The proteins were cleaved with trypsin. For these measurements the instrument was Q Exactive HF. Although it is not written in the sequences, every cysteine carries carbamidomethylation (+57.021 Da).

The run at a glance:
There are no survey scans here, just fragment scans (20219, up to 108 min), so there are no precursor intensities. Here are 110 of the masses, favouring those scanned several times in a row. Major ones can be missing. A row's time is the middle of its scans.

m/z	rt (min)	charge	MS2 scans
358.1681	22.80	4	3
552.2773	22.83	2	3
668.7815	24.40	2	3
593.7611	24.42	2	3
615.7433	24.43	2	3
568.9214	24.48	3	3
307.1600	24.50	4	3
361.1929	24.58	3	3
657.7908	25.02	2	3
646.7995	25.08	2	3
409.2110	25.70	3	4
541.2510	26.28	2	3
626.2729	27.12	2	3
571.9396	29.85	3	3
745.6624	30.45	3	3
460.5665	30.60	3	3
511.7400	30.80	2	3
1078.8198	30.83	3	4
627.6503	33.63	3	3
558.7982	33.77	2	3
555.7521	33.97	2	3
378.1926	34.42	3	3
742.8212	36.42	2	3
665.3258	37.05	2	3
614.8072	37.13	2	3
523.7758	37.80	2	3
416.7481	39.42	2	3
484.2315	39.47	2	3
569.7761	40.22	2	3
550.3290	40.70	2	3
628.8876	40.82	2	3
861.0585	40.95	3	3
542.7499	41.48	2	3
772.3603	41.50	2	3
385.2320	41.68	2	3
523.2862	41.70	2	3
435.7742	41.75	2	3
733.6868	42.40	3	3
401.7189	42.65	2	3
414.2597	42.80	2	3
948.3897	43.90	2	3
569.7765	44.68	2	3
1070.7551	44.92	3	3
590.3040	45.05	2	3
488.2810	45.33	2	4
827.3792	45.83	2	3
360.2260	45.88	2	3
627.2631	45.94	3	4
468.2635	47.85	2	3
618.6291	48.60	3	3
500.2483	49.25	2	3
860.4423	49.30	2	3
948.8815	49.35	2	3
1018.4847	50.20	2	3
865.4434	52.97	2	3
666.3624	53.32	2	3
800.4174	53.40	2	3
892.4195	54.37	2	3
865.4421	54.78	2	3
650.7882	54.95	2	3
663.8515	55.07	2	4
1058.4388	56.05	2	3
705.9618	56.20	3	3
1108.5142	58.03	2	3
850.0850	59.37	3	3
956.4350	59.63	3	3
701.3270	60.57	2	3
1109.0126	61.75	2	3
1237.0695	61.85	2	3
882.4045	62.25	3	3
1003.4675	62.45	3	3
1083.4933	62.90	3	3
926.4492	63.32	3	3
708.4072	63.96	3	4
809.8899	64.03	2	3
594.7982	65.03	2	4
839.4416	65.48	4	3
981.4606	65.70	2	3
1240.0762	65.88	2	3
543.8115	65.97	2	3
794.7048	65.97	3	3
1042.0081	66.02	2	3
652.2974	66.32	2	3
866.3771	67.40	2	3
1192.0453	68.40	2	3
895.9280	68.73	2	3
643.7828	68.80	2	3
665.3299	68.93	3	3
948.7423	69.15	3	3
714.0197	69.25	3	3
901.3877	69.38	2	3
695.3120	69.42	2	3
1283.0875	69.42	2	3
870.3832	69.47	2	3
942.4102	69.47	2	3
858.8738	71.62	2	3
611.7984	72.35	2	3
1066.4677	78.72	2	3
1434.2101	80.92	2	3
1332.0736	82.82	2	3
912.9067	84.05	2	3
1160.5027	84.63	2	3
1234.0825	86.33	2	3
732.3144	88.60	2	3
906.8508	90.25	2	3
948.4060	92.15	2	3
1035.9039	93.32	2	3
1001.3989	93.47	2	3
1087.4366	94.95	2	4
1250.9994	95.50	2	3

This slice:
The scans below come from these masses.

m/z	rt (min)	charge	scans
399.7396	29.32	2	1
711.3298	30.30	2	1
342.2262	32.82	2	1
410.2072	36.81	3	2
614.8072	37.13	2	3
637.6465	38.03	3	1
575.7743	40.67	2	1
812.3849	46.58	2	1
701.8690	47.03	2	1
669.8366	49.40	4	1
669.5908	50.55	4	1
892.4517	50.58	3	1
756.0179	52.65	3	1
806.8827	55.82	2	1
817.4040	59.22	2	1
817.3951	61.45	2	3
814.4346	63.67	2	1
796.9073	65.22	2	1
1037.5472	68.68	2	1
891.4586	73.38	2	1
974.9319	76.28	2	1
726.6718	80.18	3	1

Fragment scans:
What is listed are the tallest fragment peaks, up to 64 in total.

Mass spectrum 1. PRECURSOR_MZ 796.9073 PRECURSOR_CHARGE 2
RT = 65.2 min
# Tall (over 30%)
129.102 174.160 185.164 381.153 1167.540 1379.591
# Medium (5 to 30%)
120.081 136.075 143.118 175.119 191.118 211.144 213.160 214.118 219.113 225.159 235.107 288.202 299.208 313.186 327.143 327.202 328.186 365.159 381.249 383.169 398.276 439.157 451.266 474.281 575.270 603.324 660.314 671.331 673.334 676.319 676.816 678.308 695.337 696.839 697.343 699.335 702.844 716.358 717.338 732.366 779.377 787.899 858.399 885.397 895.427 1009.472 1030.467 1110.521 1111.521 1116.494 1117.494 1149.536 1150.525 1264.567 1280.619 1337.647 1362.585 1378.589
Proposed peptide: VGVGLGTNYEEWLR
How sure: 99%
Ions assigned:
* 129.102 = a(2)
* 136.075 = Imm-Y
* 175.119 = y(1)
* 214.118 = int GVG
* 288.202 = y(2)
* 313.186 = b(4)
* 327.202 = int GVGL
* 474.281 = y(3)
* 575.270 = y(9)-H2O^2+
* 603.324 = y(4)
* 732.366 = y(5)
* 787.899 = parent-H2O^2+
* 895.427 = y(6)
* 1009.472 = y(7)
* 1110.521 = y(8)
* 1111.521 = y(8) M+1
* 1149.536 = y(9)-H2O
* 1150.525 = y(9)-NH3
* 1167.540 = y(9)
* 1280.619 = y(10)
* 1337.647 = y(11)

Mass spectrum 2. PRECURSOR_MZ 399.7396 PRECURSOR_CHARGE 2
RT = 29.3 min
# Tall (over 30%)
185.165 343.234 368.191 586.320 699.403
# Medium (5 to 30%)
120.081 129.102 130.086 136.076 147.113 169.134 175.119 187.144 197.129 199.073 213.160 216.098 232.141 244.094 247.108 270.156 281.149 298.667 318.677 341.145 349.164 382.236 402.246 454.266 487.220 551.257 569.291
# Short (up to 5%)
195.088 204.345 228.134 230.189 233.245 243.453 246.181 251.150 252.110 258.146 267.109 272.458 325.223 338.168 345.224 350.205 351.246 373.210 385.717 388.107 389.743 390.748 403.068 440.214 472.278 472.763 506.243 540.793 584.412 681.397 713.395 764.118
Proposed peptide: VINEPVK
How sure: 99%
Ions assigned:
* 129.102 = y(1)-H2O
* 130.086 = y(1)-NH3
* 147.113 = y(1)
* 169.134 = int PV-CO
* 185.165 = a(2)
* 197.129 = int PV
* 213.160 = b(2)
* 216.098 = int NE-CO
* 228.134 = int IN
* 244.094 = int NE
* 246.181 = y(2)
* 325.223 = y(3)-H2O
* 341.145 = int NEP
* 343.234 = y(3)
* 350.205 = y(6)^2+
* 440.214 = int NEPV
* 454.266 = y(4)-H2O
* 472.278 = y(4)
* 569.291 = y(5)-NH3
* 586.320 = y(5)
* 681.397 = y(6)-H2O
* 699.403 = y(6)

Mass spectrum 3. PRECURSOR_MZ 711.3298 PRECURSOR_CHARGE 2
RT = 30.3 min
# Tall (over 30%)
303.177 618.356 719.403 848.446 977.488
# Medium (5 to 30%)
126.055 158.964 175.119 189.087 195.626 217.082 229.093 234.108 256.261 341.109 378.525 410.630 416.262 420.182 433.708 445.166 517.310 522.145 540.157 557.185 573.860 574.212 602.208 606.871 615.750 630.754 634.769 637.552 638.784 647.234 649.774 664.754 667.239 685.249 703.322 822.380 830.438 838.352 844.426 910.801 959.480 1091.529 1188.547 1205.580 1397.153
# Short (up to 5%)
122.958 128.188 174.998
Proposed peptide: SENNEETTTIGAR
How sure: 99%
Ions assigned:
* 175.119 = y(1)
* 189.087 = a(2)
* 217.082 = b(2)
* 229.093 = int NN
* 303.177 = y(3)
* 416.262 = y(4)
* 445.166 = b(4)
* 517.310 = y(5)
* 557.185 = b(5)-NH3
* 574.212 = b(5)
* 618.356 = y(6)
* 685.249 = b(6)-H2O
* 719.403 = y(7)
* 830.438 = y(8)-H2O
* 848.446 = y(8)
* 959.480 = y(9)-H2O
* 977.488 = y(9)
* 1091.529 = y(10)
* 1188.547 = y(11)-NH3
* 1205.580 = y(11)

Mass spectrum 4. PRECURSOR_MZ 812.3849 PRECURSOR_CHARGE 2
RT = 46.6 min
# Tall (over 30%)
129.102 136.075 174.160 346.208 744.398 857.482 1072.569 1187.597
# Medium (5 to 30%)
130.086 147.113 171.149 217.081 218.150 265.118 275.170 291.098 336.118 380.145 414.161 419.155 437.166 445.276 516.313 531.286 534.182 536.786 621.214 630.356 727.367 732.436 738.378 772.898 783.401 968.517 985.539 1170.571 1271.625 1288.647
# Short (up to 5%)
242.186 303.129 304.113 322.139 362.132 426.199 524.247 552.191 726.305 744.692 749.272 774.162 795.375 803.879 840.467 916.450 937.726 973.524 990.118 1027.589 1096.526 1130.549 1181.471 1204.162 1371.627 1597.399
Proposed peptide: DGYTDSQLNNAVAGAK
How sure: 99%
Ions assigned:
* 129.102 = y(1)-H2O
* 130.086 = y(1)-NH3
* 136.075 = Imm-Y
* 147.113 = y(1)
* 217.081 = int TD
* 218.150 = y(2)
* 265.118 = int YT
* 275.170 = y(3)
* 304.113 = int TDS
* 322.139 = int GYT
* 336.118 = b(3)
* 346.208 = y(4)
* 362.132 = int YTD-H2O
* 380.145 = int YTD
* 419.155 = b(4)-H2O
* 437.166 = b(4)
* 445.276 = y(5)
* 516.313 = y(6)
* 534.182 = b(5)-H2O
* 536.786 = y(11)^2+
* 552.191 = b(5)
* 621.214 = b(6)-H2O
* 630.356 = y(7)
* 727.367 = y(8)-NH3
* 744.398 = y(8)
* 749.272 = b(7)-H2O
* 857.482 = y(9)
* 968.517 = y(10)-NH3
* 985.539 = y(10)
* 1072.569 = y(11)
* 1170.571 = y(12)-NH3
* 1187.597 = y(12)
* 1271.625 = y(13)-NH3
* 1288.647 = y(13)

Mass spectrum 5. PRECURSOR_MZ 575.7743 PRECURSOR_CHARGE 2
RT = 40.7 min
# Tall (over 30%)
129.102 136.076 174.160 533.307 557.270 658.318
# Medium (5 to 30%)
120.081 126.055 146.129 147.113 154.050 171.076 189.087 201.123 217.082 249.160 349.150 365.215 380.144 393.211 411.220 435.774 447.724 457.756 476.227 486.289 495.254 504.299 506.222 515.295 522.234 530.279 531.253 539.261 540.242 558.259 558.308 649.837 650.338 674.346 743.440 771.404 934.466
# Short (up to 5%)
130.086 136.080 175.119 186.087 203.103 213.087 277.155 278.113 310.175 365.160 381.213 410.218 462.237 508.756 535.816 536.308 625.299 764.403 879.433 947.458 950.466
Proposed peptide: SEYIYNAYK
How sure: 99%
Ions assigned:
* 129.102 = y(1)-H2O
* 130.086 = y(1)-NH3
* 136.076 = Imm-Y
* 147.113 = y(1)
* 189.087 = a(2)
* 217.082 = b(2)
* 310.175 = y(2)
* 349.150 = int YNA
* 380.144 = b(3)
* 381.213 = y(3)
* 462.237 = int IYNA
* 495.254 = y(4)
* 658.318 = y(5)
* 771.404 = y(6)
* 934.466 = y(7)

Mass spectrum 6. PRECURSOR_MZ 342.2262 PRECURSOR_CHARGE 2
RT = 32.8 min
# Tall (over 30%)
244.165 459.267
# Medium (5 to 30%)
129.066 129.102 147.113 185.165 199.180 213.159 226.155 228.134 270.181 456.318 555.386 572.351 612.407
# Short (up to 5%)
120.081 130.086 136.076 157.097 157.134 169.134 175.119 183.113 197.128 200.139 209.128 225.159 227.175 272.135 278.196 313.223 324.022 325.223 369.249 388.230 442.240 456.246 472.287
Proposed peptide: AGVIVPK
How sure: 80%
Ions assigned:
* 129.066 = b(2)
* 129.102 = y(1)-H2O
* 130.086 = y(1)-NH3
* 147.113 = y(1)
* 157.097 = int GV
* 169.134 = int VP-CO
* 185.165 = int VI-CO
* 197.128 = int VP
* 200.139 = a(3)
* 213.159 = int VI
* 226.155 = y(2)-H2O
* 228.134 = b(3)
* 244.165 = y(2)
* 270.181 = int GVI
* 278.196 = y(5)^2+
* 325.223 = y(3)-H2O
* 369.249 = int GVIV
* 456.318 = y(4)
* 555.386 = y(5)
* 612.407 = y(6)

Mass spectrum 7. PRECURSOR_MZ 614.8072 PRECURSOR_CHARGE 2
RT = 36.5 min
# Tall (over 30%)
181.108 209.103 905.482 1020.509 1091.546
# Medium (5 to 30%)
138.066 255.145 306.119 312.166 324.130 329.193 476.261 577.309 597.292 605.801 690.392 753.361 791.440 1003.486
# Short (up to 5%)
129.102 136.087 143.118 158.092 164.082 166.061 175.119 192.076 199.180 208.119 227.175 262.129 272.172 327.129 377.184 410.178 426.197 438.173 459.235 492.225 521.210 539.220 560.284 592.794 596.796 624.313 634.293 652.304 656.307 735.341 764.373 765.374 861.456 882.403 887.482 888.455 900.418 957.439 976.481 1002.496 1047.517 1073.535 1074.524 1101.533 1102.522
Proposed peptide: HADNTLTFGPR
How sure: 99%
Ions assigned:
* 158.092 = y(1)-NH3
* 175.119 = y(1)
* 181.108 = a(2)
* 209.103 = b(2)
* 255.145 = y(2)-NH3
* 272.172 = y(2)
* 306.119 = b(3)-H2O
* 312.166 = y(3)-NH3
* 324.130 = b(3)
* 329.193 = y(3)
* 410.178 = a(4)
* 438.173 = b(4)
* 459.235 = y(4)-NH3
* 476.261 = y(4)
* 521.210 = b(5)-H2O
* 539.220 = b(5)
* 560.284 = y(5)-NH3
* 577.309 = y(5)
* 605.801 = parent-H2O^2+
* 624.313 = a(6)
* 634.293 = b(6)-H2O
* 652.304 = b(6)
* 690.392 = y(6)
* 735.341 = b(7)-H2O
* 791.440 = y(7)
* 882.403 = b(8)-H2O
* 888.455 = y(8)-NH3
* 900.418 = b(8)
* 905.482 = y(8)
* 957.439 = b(9)
* 1002.496 = y(9)-H2O
* 1003.486 = y(9)-NH3
* 1020.509 = y(9)
* 1073.535 = y(10)-H2O
* 1074.524 = y(10)-NH3
* 1091.546 = y(10)

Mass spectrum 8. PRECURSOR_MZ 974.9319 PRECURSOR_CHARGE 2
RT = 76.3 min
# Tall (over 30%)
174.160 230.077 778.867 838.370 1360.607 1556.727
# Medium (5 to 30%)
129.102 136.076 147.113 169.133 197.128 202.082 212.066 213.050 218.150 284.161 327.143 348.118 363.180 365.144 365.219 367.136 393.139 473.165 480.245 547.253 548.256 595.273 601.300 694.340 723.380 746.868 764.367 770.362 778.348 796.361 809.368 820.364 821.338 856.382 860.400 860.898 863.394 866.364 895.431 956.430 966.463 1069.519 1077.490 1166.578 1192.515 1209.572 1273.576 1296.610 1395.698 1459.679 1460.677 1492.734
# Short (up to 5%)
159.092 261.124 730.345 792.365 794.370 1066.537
Proposed peptide: DNYPVSGM(ox)LFDVDDFAK
How sure: 99%
Ions assigned:
* 129.102 = y(1)-H2O
* 136.076 = Imm-Y
* 147.113 = y(1)
* 169.133 = int PV-CO
* 197.128 = int PV
* 202.082 = a(2)
* 212.066 = b(2)-H2O
* 213.050 = b(2)-NH3
* 218.150 = y(2)
* 230.077 = b(2)
* 261.124 = int YP
* 284.161 = int PVS
* 365.144 = a(3)
* 365.219 = y(3)
* 393.139 = b(3)
* 473.165 = b(4)-NH3
* 480.245 = y(4)
* 595.273 = y(5)
* 601.300 = int PVSGM(ox)L
* 694.340 = y(6)
* 730.345 = y(13)^2+
* 746.868 = y(14)-CH4SO^2+
* 770.362 = y(14)-NH3^2+
* 778.867 = y(14)^2+
* 809.368 = y(7)
* 860.400 = y(15)^2+
* 860.898 = y(15)^2+ M+1
* 956.430 = y(8)
* 1069.519 = y(9)
* 1209.572 = y(11)-CH4SO
* 1273.576 = y(11)
* 1296.610 = y(12)-CH4SO
* 1360.607 = y(12)
* 1459.679 = y(13)
* 1460.677 = y(13) M+1
* 1492.734 = y(14)-CH4SO
* 1556.727 = y(14)

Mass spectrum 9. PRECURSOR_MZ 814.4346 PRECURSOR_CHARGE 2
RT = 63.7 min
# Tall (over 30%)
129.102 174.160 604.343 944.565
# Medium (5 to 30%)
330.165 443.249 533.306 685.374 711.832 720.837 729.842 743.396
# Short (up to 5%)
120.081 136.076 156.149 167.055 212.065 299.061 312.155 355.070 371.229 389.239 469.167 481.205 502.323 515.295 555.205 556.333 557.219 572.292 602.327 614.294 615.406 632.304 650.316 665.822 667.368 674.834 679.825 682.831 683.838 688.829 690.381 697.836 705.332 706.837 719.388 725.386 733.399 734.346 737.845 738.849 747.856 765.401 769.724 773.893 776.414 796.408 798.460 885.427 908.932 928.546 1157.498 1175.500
Proposed peptide: not identified

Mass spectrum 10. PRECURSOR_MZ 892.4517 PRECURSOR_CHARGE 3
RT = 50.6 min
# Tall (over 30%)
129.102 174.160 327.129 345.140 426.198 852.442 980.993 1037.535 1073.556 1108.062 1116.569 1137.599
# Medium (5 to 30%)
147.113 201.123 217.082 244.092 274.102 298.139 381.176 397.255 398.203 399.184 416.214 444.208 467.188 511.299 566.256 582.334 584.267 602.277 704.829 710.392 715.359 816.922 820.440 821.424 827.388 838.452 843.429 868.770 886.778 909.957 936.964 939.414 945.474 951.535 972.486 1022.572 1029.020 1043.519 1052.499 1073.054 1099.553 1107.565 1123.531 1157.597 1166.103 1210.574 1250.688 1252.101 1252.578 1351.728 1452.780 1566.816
Proposed peptide: AGDTVSAIAADHNTTIDAIQQANHLK
How sure: 99%
Ions assigned:
* 129.102 = y(1)-H2O
* 147.113 = y(1)
* 201.123 = int TV
* 217.082 = int DT
* 244.092 = b(3)
* 274.102 = int GDT
* 327.129 = b(4)-H2O
* 345.140 = b(4)
* 397.255 = y(3)
* 416.214 = a(5)
* 426.198 = b(5)-H2O
* 444.208 = b(5)
* 511.299 = y(4)
* 582.334 = y(5)
* 584.267 = b(7)-H2O
* 602.277 = b(7)
* 710.392 = y(6)
* 715.359 = b(8)
* 821.424 = y(7)-NH3
* 827.388 = b(17)^2+
* 838.452 = y(7)
* 852.442 = y(15)^2+
* 868.770 = y(25)^3+
* 886.778 = parent-NH3^3+
* 909.957 = y(16)^2+
* 936.964 = y(17)-NH3^2+
* 945.474 = y(17)^2+
* 951.535 = y(8)
* 972.486 = y(18)-NH3^2+
* 980.993 = y(18)^2+
* 1022.572 = y(9)
* 1029.020 = y(19)-NH3^2+
* 1037.535 = y(19)^2+
* 1073.054 = y(20)^2+
* 1073.556 = y(20)^2+ M+1
* 1107.565 = y(21)-H2O^2+
* 1108.062 = y(21)-NH3^2+
* 1116.569 = y(21)^2+
* 1137.599 = y(10)
* 1157.597 = y(22)-NH3^2+
* 1166.103 = y(22)^2+
* 1250.688 = y(11)
* 1351.728 = y(12)
* 1452.780 = y(13)
* 1566.816 = y(14)

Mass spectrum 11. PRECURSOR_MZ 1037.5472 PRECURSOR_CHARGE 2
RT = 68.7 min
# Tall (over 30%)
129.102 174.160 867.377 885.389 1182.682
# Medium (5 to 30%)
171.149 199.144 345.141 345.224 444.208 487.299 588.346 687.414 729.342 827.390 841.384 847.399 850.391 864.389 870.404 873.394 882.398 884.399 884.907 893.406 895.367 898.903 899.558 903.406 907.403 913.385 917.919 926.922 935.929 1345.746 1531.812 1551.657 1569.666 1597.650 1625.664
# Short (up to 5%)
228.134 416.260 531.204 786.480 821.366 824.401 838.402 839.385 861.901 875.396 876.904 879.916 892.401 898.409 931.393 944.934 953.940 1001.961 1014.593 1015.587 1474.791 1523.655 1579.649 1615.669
Proposed peptide: VVTDQGEYPADLVVTAAGIR
How sure: 99%
Ions assigned:
* 171.149 = a(2)
* 199.144 = b(2)
* 345.141 = int TDQ
* 345.224 = y(3)
* 416.260 = y(4)
* 444.208 = int VTDQ
* 487.299 = y(5)
* 588.346 = y(6)
* 687.414 = y(7)
* 729.342 = b(7)
* 786.480 = y(8)
* 892.401 = b(8)
* 899.558 = y(9)
* 1014.593 = y(10)
* 1015.587 = y(10) M+1
* 1182.682 = y(12)
* 1345.746 = y(13)
* 1474.791 = y(14)
* 1531.812 = y(15)

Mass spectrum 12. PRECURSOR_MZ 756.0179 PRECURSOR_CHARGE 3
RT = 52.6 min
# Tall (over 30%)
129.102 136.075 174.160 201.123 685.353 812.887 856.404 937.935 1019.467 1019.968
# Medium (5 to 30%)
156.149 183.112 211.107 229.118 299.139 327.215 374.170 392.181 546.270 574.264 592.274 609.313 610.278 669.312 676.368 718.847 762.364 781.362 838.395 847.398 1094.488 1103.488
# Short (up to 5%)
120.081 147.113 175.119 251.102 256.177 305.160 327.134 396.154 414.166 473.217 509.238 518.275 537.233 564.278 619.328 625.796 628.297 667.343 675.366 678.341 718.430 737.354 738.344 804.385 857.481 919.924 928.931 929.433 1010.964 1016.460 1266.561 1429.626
Proposed peptide: EVYYSTSVSRPSEGDTWFR
How sure: 99%
Ions assigned:
* 120.081 = Imm-F
* 136.075 = Imm-Y
* 175.119 = y(1)
* 201.123 = a(2)
* 211.107 = b(2)-H2O
* 229.118 = b(2)
* 251.102 = int YS
* 299.139 = int YY-CO
* 305.160 = y(4)^2+
* 327.134 = int YY
* 374.170 = b(3)-H2O
* 392.181 = b(3)
* 396.154 = int YYS-H2O
* 414.166 = int YYS
* 537.233 = b(4)-H2O
* 609.313 = y(4)
* 625.796 = y(10)^2+
* 669.312 = y(11)^2+
* 718.847 = y(12)^2+
* 762.364 = y(13)^2+
* 781.362 = y(6)
* 812.887 = y(14)^2+
* 847.398 = y(15)-H2O^2+
* 856.404 = y(15)^2+
* 928.931 = y(16)-H2O^2+
* 929.433 = y(16)-H2O^2+ M+1
* 937.935 = y(16)^2+
* 1016.460 = b(9)
* 1019.467 = y(17)^2+
* 1019.968 = y(17)^2+ M+1
* 1094.488 = y(9)

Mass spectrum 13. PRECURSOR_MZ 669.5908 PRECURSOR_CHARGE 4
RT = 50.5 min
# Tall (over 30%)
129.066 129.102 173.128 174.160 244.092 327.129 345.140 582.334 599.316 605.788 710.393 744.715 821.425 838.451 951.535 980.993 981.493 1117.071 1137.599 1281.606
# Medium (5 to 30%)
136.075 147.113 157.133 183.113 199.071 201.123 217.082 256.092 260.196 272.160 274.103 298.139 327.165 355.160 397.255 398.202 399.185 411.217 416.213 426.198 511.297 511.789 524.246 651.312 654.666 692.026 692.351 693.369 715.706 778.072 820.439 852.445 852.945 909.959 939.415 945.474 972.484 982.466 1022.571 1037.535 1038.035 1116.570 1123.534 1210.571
The same neutral mass as scan 10, at another charge and at about the same time. The peaks in common include that scan's y(9), y(10), y(15)^2+, y(16)^2+, y(17)^2+, y(18)^2+, y(19)^2+ and y(21)^2+.
Proposed peptide: AGDTVSAIAADHNTTIDAIQQANHLK
How sure: 99%
Ions assigned:
* 129.066 = b(2)
* 129.102 = y(1)-H2O
* 147.113 = y(1)
* 173.128 = int TV-CO
* 183.113 = int TV-H2O
* 199.071 = int DT-H2O
* 201.123 = int TV
* 217.082 = int DT
* 244.092 = b(3)
* 256.092 = int GDT-H2O
* 260.196 = y(2)
* 272.160 = int SAI
* 274.103 = int GDT
* 327.129 = b(4)-H2O
* 345.140 = b(4)
* 397.255 = y(3)
* 411.217 = y(7)-NH3^2+
* 426.198 = b(5)-H2O
* 511.297 = y(4)
* 511.789 = y(9)^2+
* 582.334 = y(5)
* 692.026 = y(19)^3+
* 693.369 = y(6)-NH3
* 710.393 = y(6)
* 715.706 = y(20)^3+
* 744.715 = y(21)^3+
* 821.425 = y(7)-NH3
* 838.451 = y(7)
* 852.445 = y(15)^2+
* 852.945 = y(15)^2+ M+1
* 909.959 = y(16)^2+
* 945.474 = y(17)^2+
* 951.535 = y(8)
* 972.484 = y(18)-NH3^2+
* 980.993 = y(18)^2+
* 981.493 = y(18)^2+ M+1
* 1022.571 = y(9)
* 1037.535 = y(19)^2+
* 1038.035 = y(19)^2+ M+1
* 1116.570 = y(21)^2+
* 1117.071 = y(21)^2+ M+1
* 1137.599 = y(10)

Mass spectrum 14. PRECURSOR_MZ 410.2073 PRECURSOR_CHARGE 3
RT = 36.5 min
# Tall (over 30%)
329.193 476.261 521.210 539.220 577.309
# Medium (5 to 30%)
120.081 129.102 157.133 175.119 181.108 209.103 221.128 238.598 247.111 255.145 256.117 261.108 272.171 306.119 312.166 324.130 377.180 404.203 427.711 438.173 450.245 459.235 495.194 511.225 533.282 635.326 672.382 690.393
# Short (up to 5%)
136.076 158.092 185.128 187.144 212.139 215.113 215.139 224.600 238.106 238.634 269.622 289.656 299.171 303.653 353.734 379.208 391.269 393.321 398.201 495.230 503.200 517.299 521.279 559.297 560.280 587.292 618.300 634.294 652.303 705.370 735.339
Same neutral mass as scan 7, in a different charge state and at about the same time. Recurring here: that scan's b(5), b(6), y(1), y(2), y(3), y(4), y(5) and y(6).
Proposed peptide: HADNTLTFGPR
How sure: 99%
Ions assigned:
* 120.081 = Imm-F
* 158.092 = y(1)-NH3
* 175.119 = y(1)
* 181.108 = a(2)
* 187.144 = int TL-CO
* 209.103 = b(2)
* 215.139 = int TL
* 238.634 = y(4)^2+
* 255.145 = y(2)-NH3
* 261.108 = b(5)-H2O^2+
* 272.171 = y(2)
* 306.119 = b(3)-H2O
* 312.166 = y(3)-NH3
* 324.130 = b(3)
* 329.193 = y(3)
* 377.180 = b(7)^2+
* 404.203 = parent-H2O^3+
* 438.173 = b(4)
* 459.235 = y(4)-NH3
* 476.261 = y(4)
* 511.225 = a(5)
* 521.210 = b(5)-H2O
* 539.220 = b(5)
* 559.297 = y(5)-H2O
* 560.280 = y(5)-NH3
* 577.309 = y(5)
* 634.294 = b(6)-H2O
* 652.303 = b(6)
* 672.382 = y(6)-H2O
* 690.393 = y(6)
* 735.339 = b(7)-H2O

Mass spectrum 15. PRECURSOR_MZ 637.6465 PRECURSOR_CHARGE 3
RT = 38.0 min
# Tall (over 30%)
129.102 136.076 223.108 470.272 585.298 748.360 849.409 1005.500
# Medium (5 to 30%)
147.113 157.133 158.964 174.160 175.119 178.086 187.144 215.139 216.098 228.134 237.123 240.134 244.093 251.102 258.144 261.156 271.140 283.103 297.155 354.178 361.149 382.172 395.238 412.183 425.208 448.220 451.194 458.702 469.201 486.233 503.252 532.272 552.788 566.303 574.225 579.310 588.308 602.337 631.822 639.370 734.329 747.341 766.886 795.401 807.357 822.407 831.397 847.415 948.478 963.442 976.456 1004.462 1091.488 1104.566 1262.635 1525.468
Proposed peptide: unknown

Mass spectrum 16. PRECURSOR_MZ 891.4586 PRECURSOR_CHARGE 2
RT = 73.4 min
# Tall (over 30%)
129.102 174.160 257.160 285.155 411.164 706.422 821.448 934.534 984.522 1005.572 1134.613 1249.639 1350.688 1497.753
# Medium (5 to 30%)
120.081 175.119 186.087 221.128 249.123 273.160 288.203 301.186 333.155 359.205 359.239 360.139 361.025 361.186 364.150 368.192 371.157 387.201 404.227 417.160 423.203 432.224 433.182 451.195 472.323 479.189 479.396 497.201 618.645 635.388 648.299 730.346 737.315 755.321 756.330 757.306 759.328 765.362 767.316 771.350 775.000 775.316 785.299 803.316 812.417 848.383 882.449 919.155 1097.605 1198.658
Proposed peptide: AGGVFTDEAIDAYIALR
How sure: 99%
Ions assigned:
* 120.081 = Imm-F
* 175.119 = y(1)
* 186.087 = b(3)
* 221.128 = int FT-CO
* 249.123 = int FT
* 257.160 = a(4)
* 285.155 = b(4)
* 288.203 = y(2)
* 359.239 = y(3)
* 361.186 = int GGVF
* 364.150 = int FTD
* 404.227 = a(5)
* 417.160 = int TDEA
* 432.224 = b(5)
* 472.323 = y(4)
* 635.388 = y(5)
* 648.299 = b(7)
* 706.422 = y(6)
* 759.328 = b(8)-H2O
* 821.448 = y(7)
* 848.383 = b(9)
* 882.449 = parent-H2O^2+
* 934.534 = y(8)
* 1005.572 = y(9)
* 1134.613 = y(10)
* 1249.639 = y(11)
* 1350.688 = y(12)
* 1497.753 = y(13)

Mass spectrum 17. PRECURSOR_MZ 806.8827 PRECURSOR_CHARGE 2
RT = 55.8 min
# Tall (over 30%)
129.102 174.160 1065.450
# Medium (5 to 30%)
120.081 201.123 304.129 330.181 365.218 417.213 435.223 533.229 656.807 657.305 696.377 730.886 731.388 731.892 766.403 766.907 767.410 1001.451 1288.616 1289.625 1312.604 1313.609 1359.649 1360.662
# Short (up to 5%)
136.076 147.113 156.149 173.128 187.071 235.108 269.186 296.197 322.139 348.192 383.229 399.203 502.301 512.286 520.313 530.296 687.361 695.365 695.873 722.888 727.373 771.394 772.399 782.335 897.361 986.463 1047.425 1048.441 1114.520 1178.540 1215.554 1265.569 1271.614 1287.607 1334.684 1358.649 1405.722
Proposed peptide: LSFSLPADM(ox)TDQSGK
How sure: 99%
Ions assigned:
* 120.081 = Imm-F
* 129.102 = y(1)-H2O
* 147.113 = y(1)
* 173.128 = a(2)
* 201.123 = b(2)
* 304.129 = int SFS-H2O
* 322.139 = int SFS
* 330.181 = b(3)-H2O
* 348.192 = b(3)
* 417.213 = b(4)-H2O
* 435.223 = b(4)
* 530.296 = b(5)-H2O
* 533.229 = y(10)^2+
* 782.335 = y(7)
* 897.361 = y(8)
* 1001.451 = y(10)-CH4SO
* 1065.450 = y(10)
* 1178.540 = y(11)
* 1265.569 = y(12)

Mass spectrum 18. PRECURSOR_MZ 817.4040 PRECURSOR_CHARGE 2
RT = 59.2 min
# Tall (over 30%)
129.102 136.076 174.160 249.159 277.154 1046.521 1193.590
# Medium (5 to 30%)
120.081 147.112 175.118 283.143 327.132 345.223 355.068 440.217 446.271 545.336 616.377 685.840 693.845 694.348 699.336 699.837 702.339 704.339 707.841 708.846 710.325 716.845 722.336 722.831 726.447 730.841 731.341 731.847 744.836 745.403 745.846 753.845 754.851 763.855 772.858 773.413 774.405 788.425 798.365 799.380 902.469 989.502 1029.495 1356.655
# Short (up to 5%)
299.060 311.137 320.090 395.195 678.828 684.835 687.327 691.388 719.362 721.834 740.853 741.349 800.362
Proposed peptide: LYYFGSNGDAISGLR at M+1
How sure: 99%
Ions assigned:
* 120.081 = Imm-F
* 136.076 = Imm-Y
* 175.118 = y(1)
* 249.159 = a(2)
* 277.154 = b(2)
* 283.143 = int YF-CO
* 311.137 = int YF
* 327.132 = int YY
* 345.223 = y(3)
* 440.217 = b(3)
* 545.336 = y(5)
* 616.377 = y(6)
* 678.828 = y(13)^2+
* 731.341 = b(6)
* 788.425 = y(8)
* 902.469 = y(9)
* 989.502 = y(10)
* 1029.495 = y(11)-NH3
* 1046.521 = y(11)
* 1193.590 = y(12)
* 1356.655 = y(13)

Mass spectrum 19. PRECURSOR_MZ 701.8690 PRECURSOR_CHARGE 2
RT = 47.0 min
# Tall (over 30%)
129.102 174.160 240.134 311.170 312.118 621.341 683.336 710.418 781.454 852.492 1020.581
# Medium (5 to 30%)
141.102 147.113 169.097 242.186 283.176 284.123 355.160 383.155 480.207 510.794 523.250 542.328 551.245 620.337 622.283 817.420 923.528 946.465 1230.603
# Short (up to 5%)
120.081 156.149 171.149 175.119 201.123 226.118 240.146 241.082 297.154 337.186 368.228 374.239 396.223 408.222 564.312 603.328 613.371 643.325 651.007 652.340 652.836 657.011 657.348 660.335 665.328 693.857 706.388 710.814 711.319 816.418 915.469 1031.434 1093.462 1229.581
Proposed peptide: (pyro)-QEAAPAAAPAPAAGVK
How sure: 99%
Ions assigned:
* 129.102 = y(1)-H2O
* 141.102 = int AP-CO
* 147.113 = y(1)
* 169.097 = int AP
* 240.134 = int AAP
* 241.082 = b(2)
* 284.123 = a(3)
* 297.154 = int PAAG
* 311.170 = int AAPA
* 312.118 = b(3)
* 337.186 = int APAP
* 355.160 = a(4)
* 374.239 = y(4)
* 383.155 = b(4)
* 396.223 = int PAAGV
* 408.222 = int PAAAP
* 480.207 = b(5)
* 510.794 = y(12)^2+
* 523.250 = a(6)
* 542.328 = y(6)
* 551.245 = b(6)
* 613.371 = y(7)
* 622.283 = b(7)
* 710.418 = y(8)
* 781.454 = y(9)
* 852.492 = y(10)
* 923.528 = y(11)
* 1020.581 = y(12)

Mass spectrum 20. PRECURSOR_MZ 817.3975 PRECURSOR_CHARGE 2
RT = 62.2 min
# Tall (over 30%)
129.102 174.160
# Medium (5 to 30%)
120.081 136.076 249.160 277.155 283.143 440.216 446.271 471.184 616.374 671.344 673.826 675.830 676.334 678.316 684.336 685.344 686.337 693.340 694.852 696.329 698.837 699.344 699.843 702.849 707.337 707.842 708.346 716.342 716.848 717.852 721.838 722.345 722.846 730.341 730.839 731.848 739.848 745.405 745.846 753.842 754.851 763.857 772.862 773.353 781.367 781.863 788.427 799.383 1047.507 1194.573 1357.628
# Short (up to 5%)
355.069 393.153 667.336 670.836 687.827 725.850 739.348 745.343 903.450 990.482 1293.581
Proposed peptide: LYYFGSN(deam)GDAISGLR
How sure: 98%
Ions assigned:
* 120.081 = Imm-F
* 136.076 = Imm-Y
* 249.160 = a(2)
* 277.155 = b(2)
* 440.216 = b(3)
* 616.374 = y(6)
* 788.427 = y(8)
* 903.450 = y(9)
* 990.482 = y(10)
* 1047.507 = y(11)
* 1194.573 = y(12)
* 1357.628 = y(13)

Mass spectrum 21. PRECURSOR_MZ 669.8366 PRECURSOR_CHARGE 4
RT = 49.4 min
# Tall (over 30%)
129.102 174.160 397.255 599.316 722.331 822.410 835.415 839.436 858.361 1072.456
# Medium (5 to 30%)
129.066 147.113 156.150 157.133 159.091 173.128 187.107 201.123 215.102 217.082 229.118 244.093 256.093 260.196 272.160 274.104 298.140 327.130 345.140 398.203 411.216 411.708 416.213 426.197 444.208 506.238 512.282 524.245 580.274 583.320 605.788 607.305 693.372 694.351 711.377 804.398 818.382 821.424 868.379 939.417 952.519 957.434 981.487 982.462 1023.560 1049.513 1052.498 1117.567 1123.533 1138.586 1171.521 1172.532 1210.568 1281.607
Against scan 13, this peptide measures about 0.98 Da heavier. Recurring here: that scan's b(2), b(3), b(4), y(1), y(2) and y(3). Moved by the same mass: that scan's y(4) to 512.282, y(5) to 583.320, y(6) to 711.377, y(7) to 839.436, y(8) to 952.519.
Proposed peptide: AGDTVSAIAADHNTTIDAIQQAN(deam)HLK
How sure: 98%
Ions assigned:
* 129.066 = b(2)
* 129.102 = y(1)-H2O
* 147.113 = y(1)
* 244.093 = b(3)
* 256.093 = int GDT-H2O
* 260.196 = y(2)
* 272.160 = int SAI
* 274.104 = int GDT
* 327.130 = b(4)-H2O
* 345.140 = b(4)
* 397.255 = y(3)
* 411.708 = y(7)-NH3^2+
* 416.213 = a(5)
* 426.197 = b(5)-H2O
* 444.208 = b(5)
* 512.282 = y(4)
* 583.320 = y(5)
* 607.305 = y(16)^3+
* 694.351 = y(6)-NH3
* 711.377 = y(6)
* 818.382 = b(17)-H2O^2+
* 822.410 = y(7)-NH3
* 839.436 = y(7)
* 952.519 = y(8)
* 981.487 = y(18)^2+
* 1023.560 = y(9)
* 1138.586 = y(10)

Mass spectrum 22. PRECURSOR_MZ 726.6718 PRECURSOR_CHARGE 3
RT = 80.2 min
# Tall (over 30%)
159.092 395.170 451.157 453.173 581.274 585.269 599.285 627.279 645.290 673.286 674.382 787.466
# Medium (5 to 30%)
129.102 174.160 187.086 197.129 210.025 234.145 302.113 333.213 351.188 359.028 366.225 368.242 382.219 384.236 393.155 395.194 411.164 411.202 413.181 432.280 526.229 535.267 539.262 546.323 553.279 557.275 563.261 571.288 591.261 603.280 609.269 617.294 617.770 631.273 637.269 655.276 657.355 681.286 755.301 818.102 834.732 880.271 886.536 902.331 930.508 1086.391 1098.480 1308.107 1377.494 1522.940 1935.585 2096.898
Proposed peptide: (pyro)-QIWDNDM(ox)SDSTVLQNVVSK
How sure: 99%
Ions assigned:
* 129.102 = y(1)-H2O
* 159.092 = Imm-W
* 197.129 = a(2)
* 234.145 = y(2)
* 333.213 = y(3)
* 411.202 = b(3)
* 432.280 = y(4)
* 526.229 = b(4)
* 546.323 = y(5)
* 657.355 = y(6)-NH3
* 674.382 = y(6)
* 755.301 = b(6)
* 787.466 = y(7)
* 886.536 = y(8)
* 902.331 = b(7)
* 1086.391 = b(9)-H2O

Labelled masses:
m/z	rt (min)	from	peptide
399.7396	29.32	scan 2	VINEPVK
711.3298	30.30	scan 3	SENNEETTTIGAR
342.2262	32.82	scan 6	AGVIVPK (uncertain)
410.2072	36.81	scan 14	HADNTLTFGPR
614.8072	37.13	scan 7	HADNTLTFGPR
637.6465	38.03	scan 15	not assigned
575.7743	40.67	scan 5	SEYIYNAYK
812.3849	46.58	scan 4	DGYTDSQLNNAVAGAK
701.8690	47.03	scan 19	(pyro)-QEAAPAAAPAPAAGVK
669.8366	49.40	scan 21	AGDTVSAIAADHNTTIDAIQQAN(deam)HLK
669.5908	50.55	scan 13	AGDTVSAIAADHNTTIDAIQQANHLK
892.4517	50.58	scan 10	AGDTVSAIAADHNTTIDAIQQANHLK
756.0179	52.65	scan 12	EVYYSTSVSRPSEGDTWFR
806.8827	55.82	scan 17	LSFSLPADM(ox)TDQSGK
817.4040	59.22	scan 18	LYYFGSNGDAISGLR at M+1
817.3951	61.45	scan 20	LYYFGSN(deam)GDAISGLR
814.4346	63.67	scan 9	not assigned
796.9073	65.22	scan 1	VGVGLGTNYEEWLR
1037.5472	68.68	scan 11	VVTDQGEYPADLVVTAAGIR
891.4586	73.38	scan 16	AGGVFTDEAIDAYIALR
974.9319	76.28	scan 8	DNYPVSGM(ox)LFDVDDFAK
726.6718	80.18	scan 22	(pyro)-QIWDNDM(ox)SDSTVLQNVVSK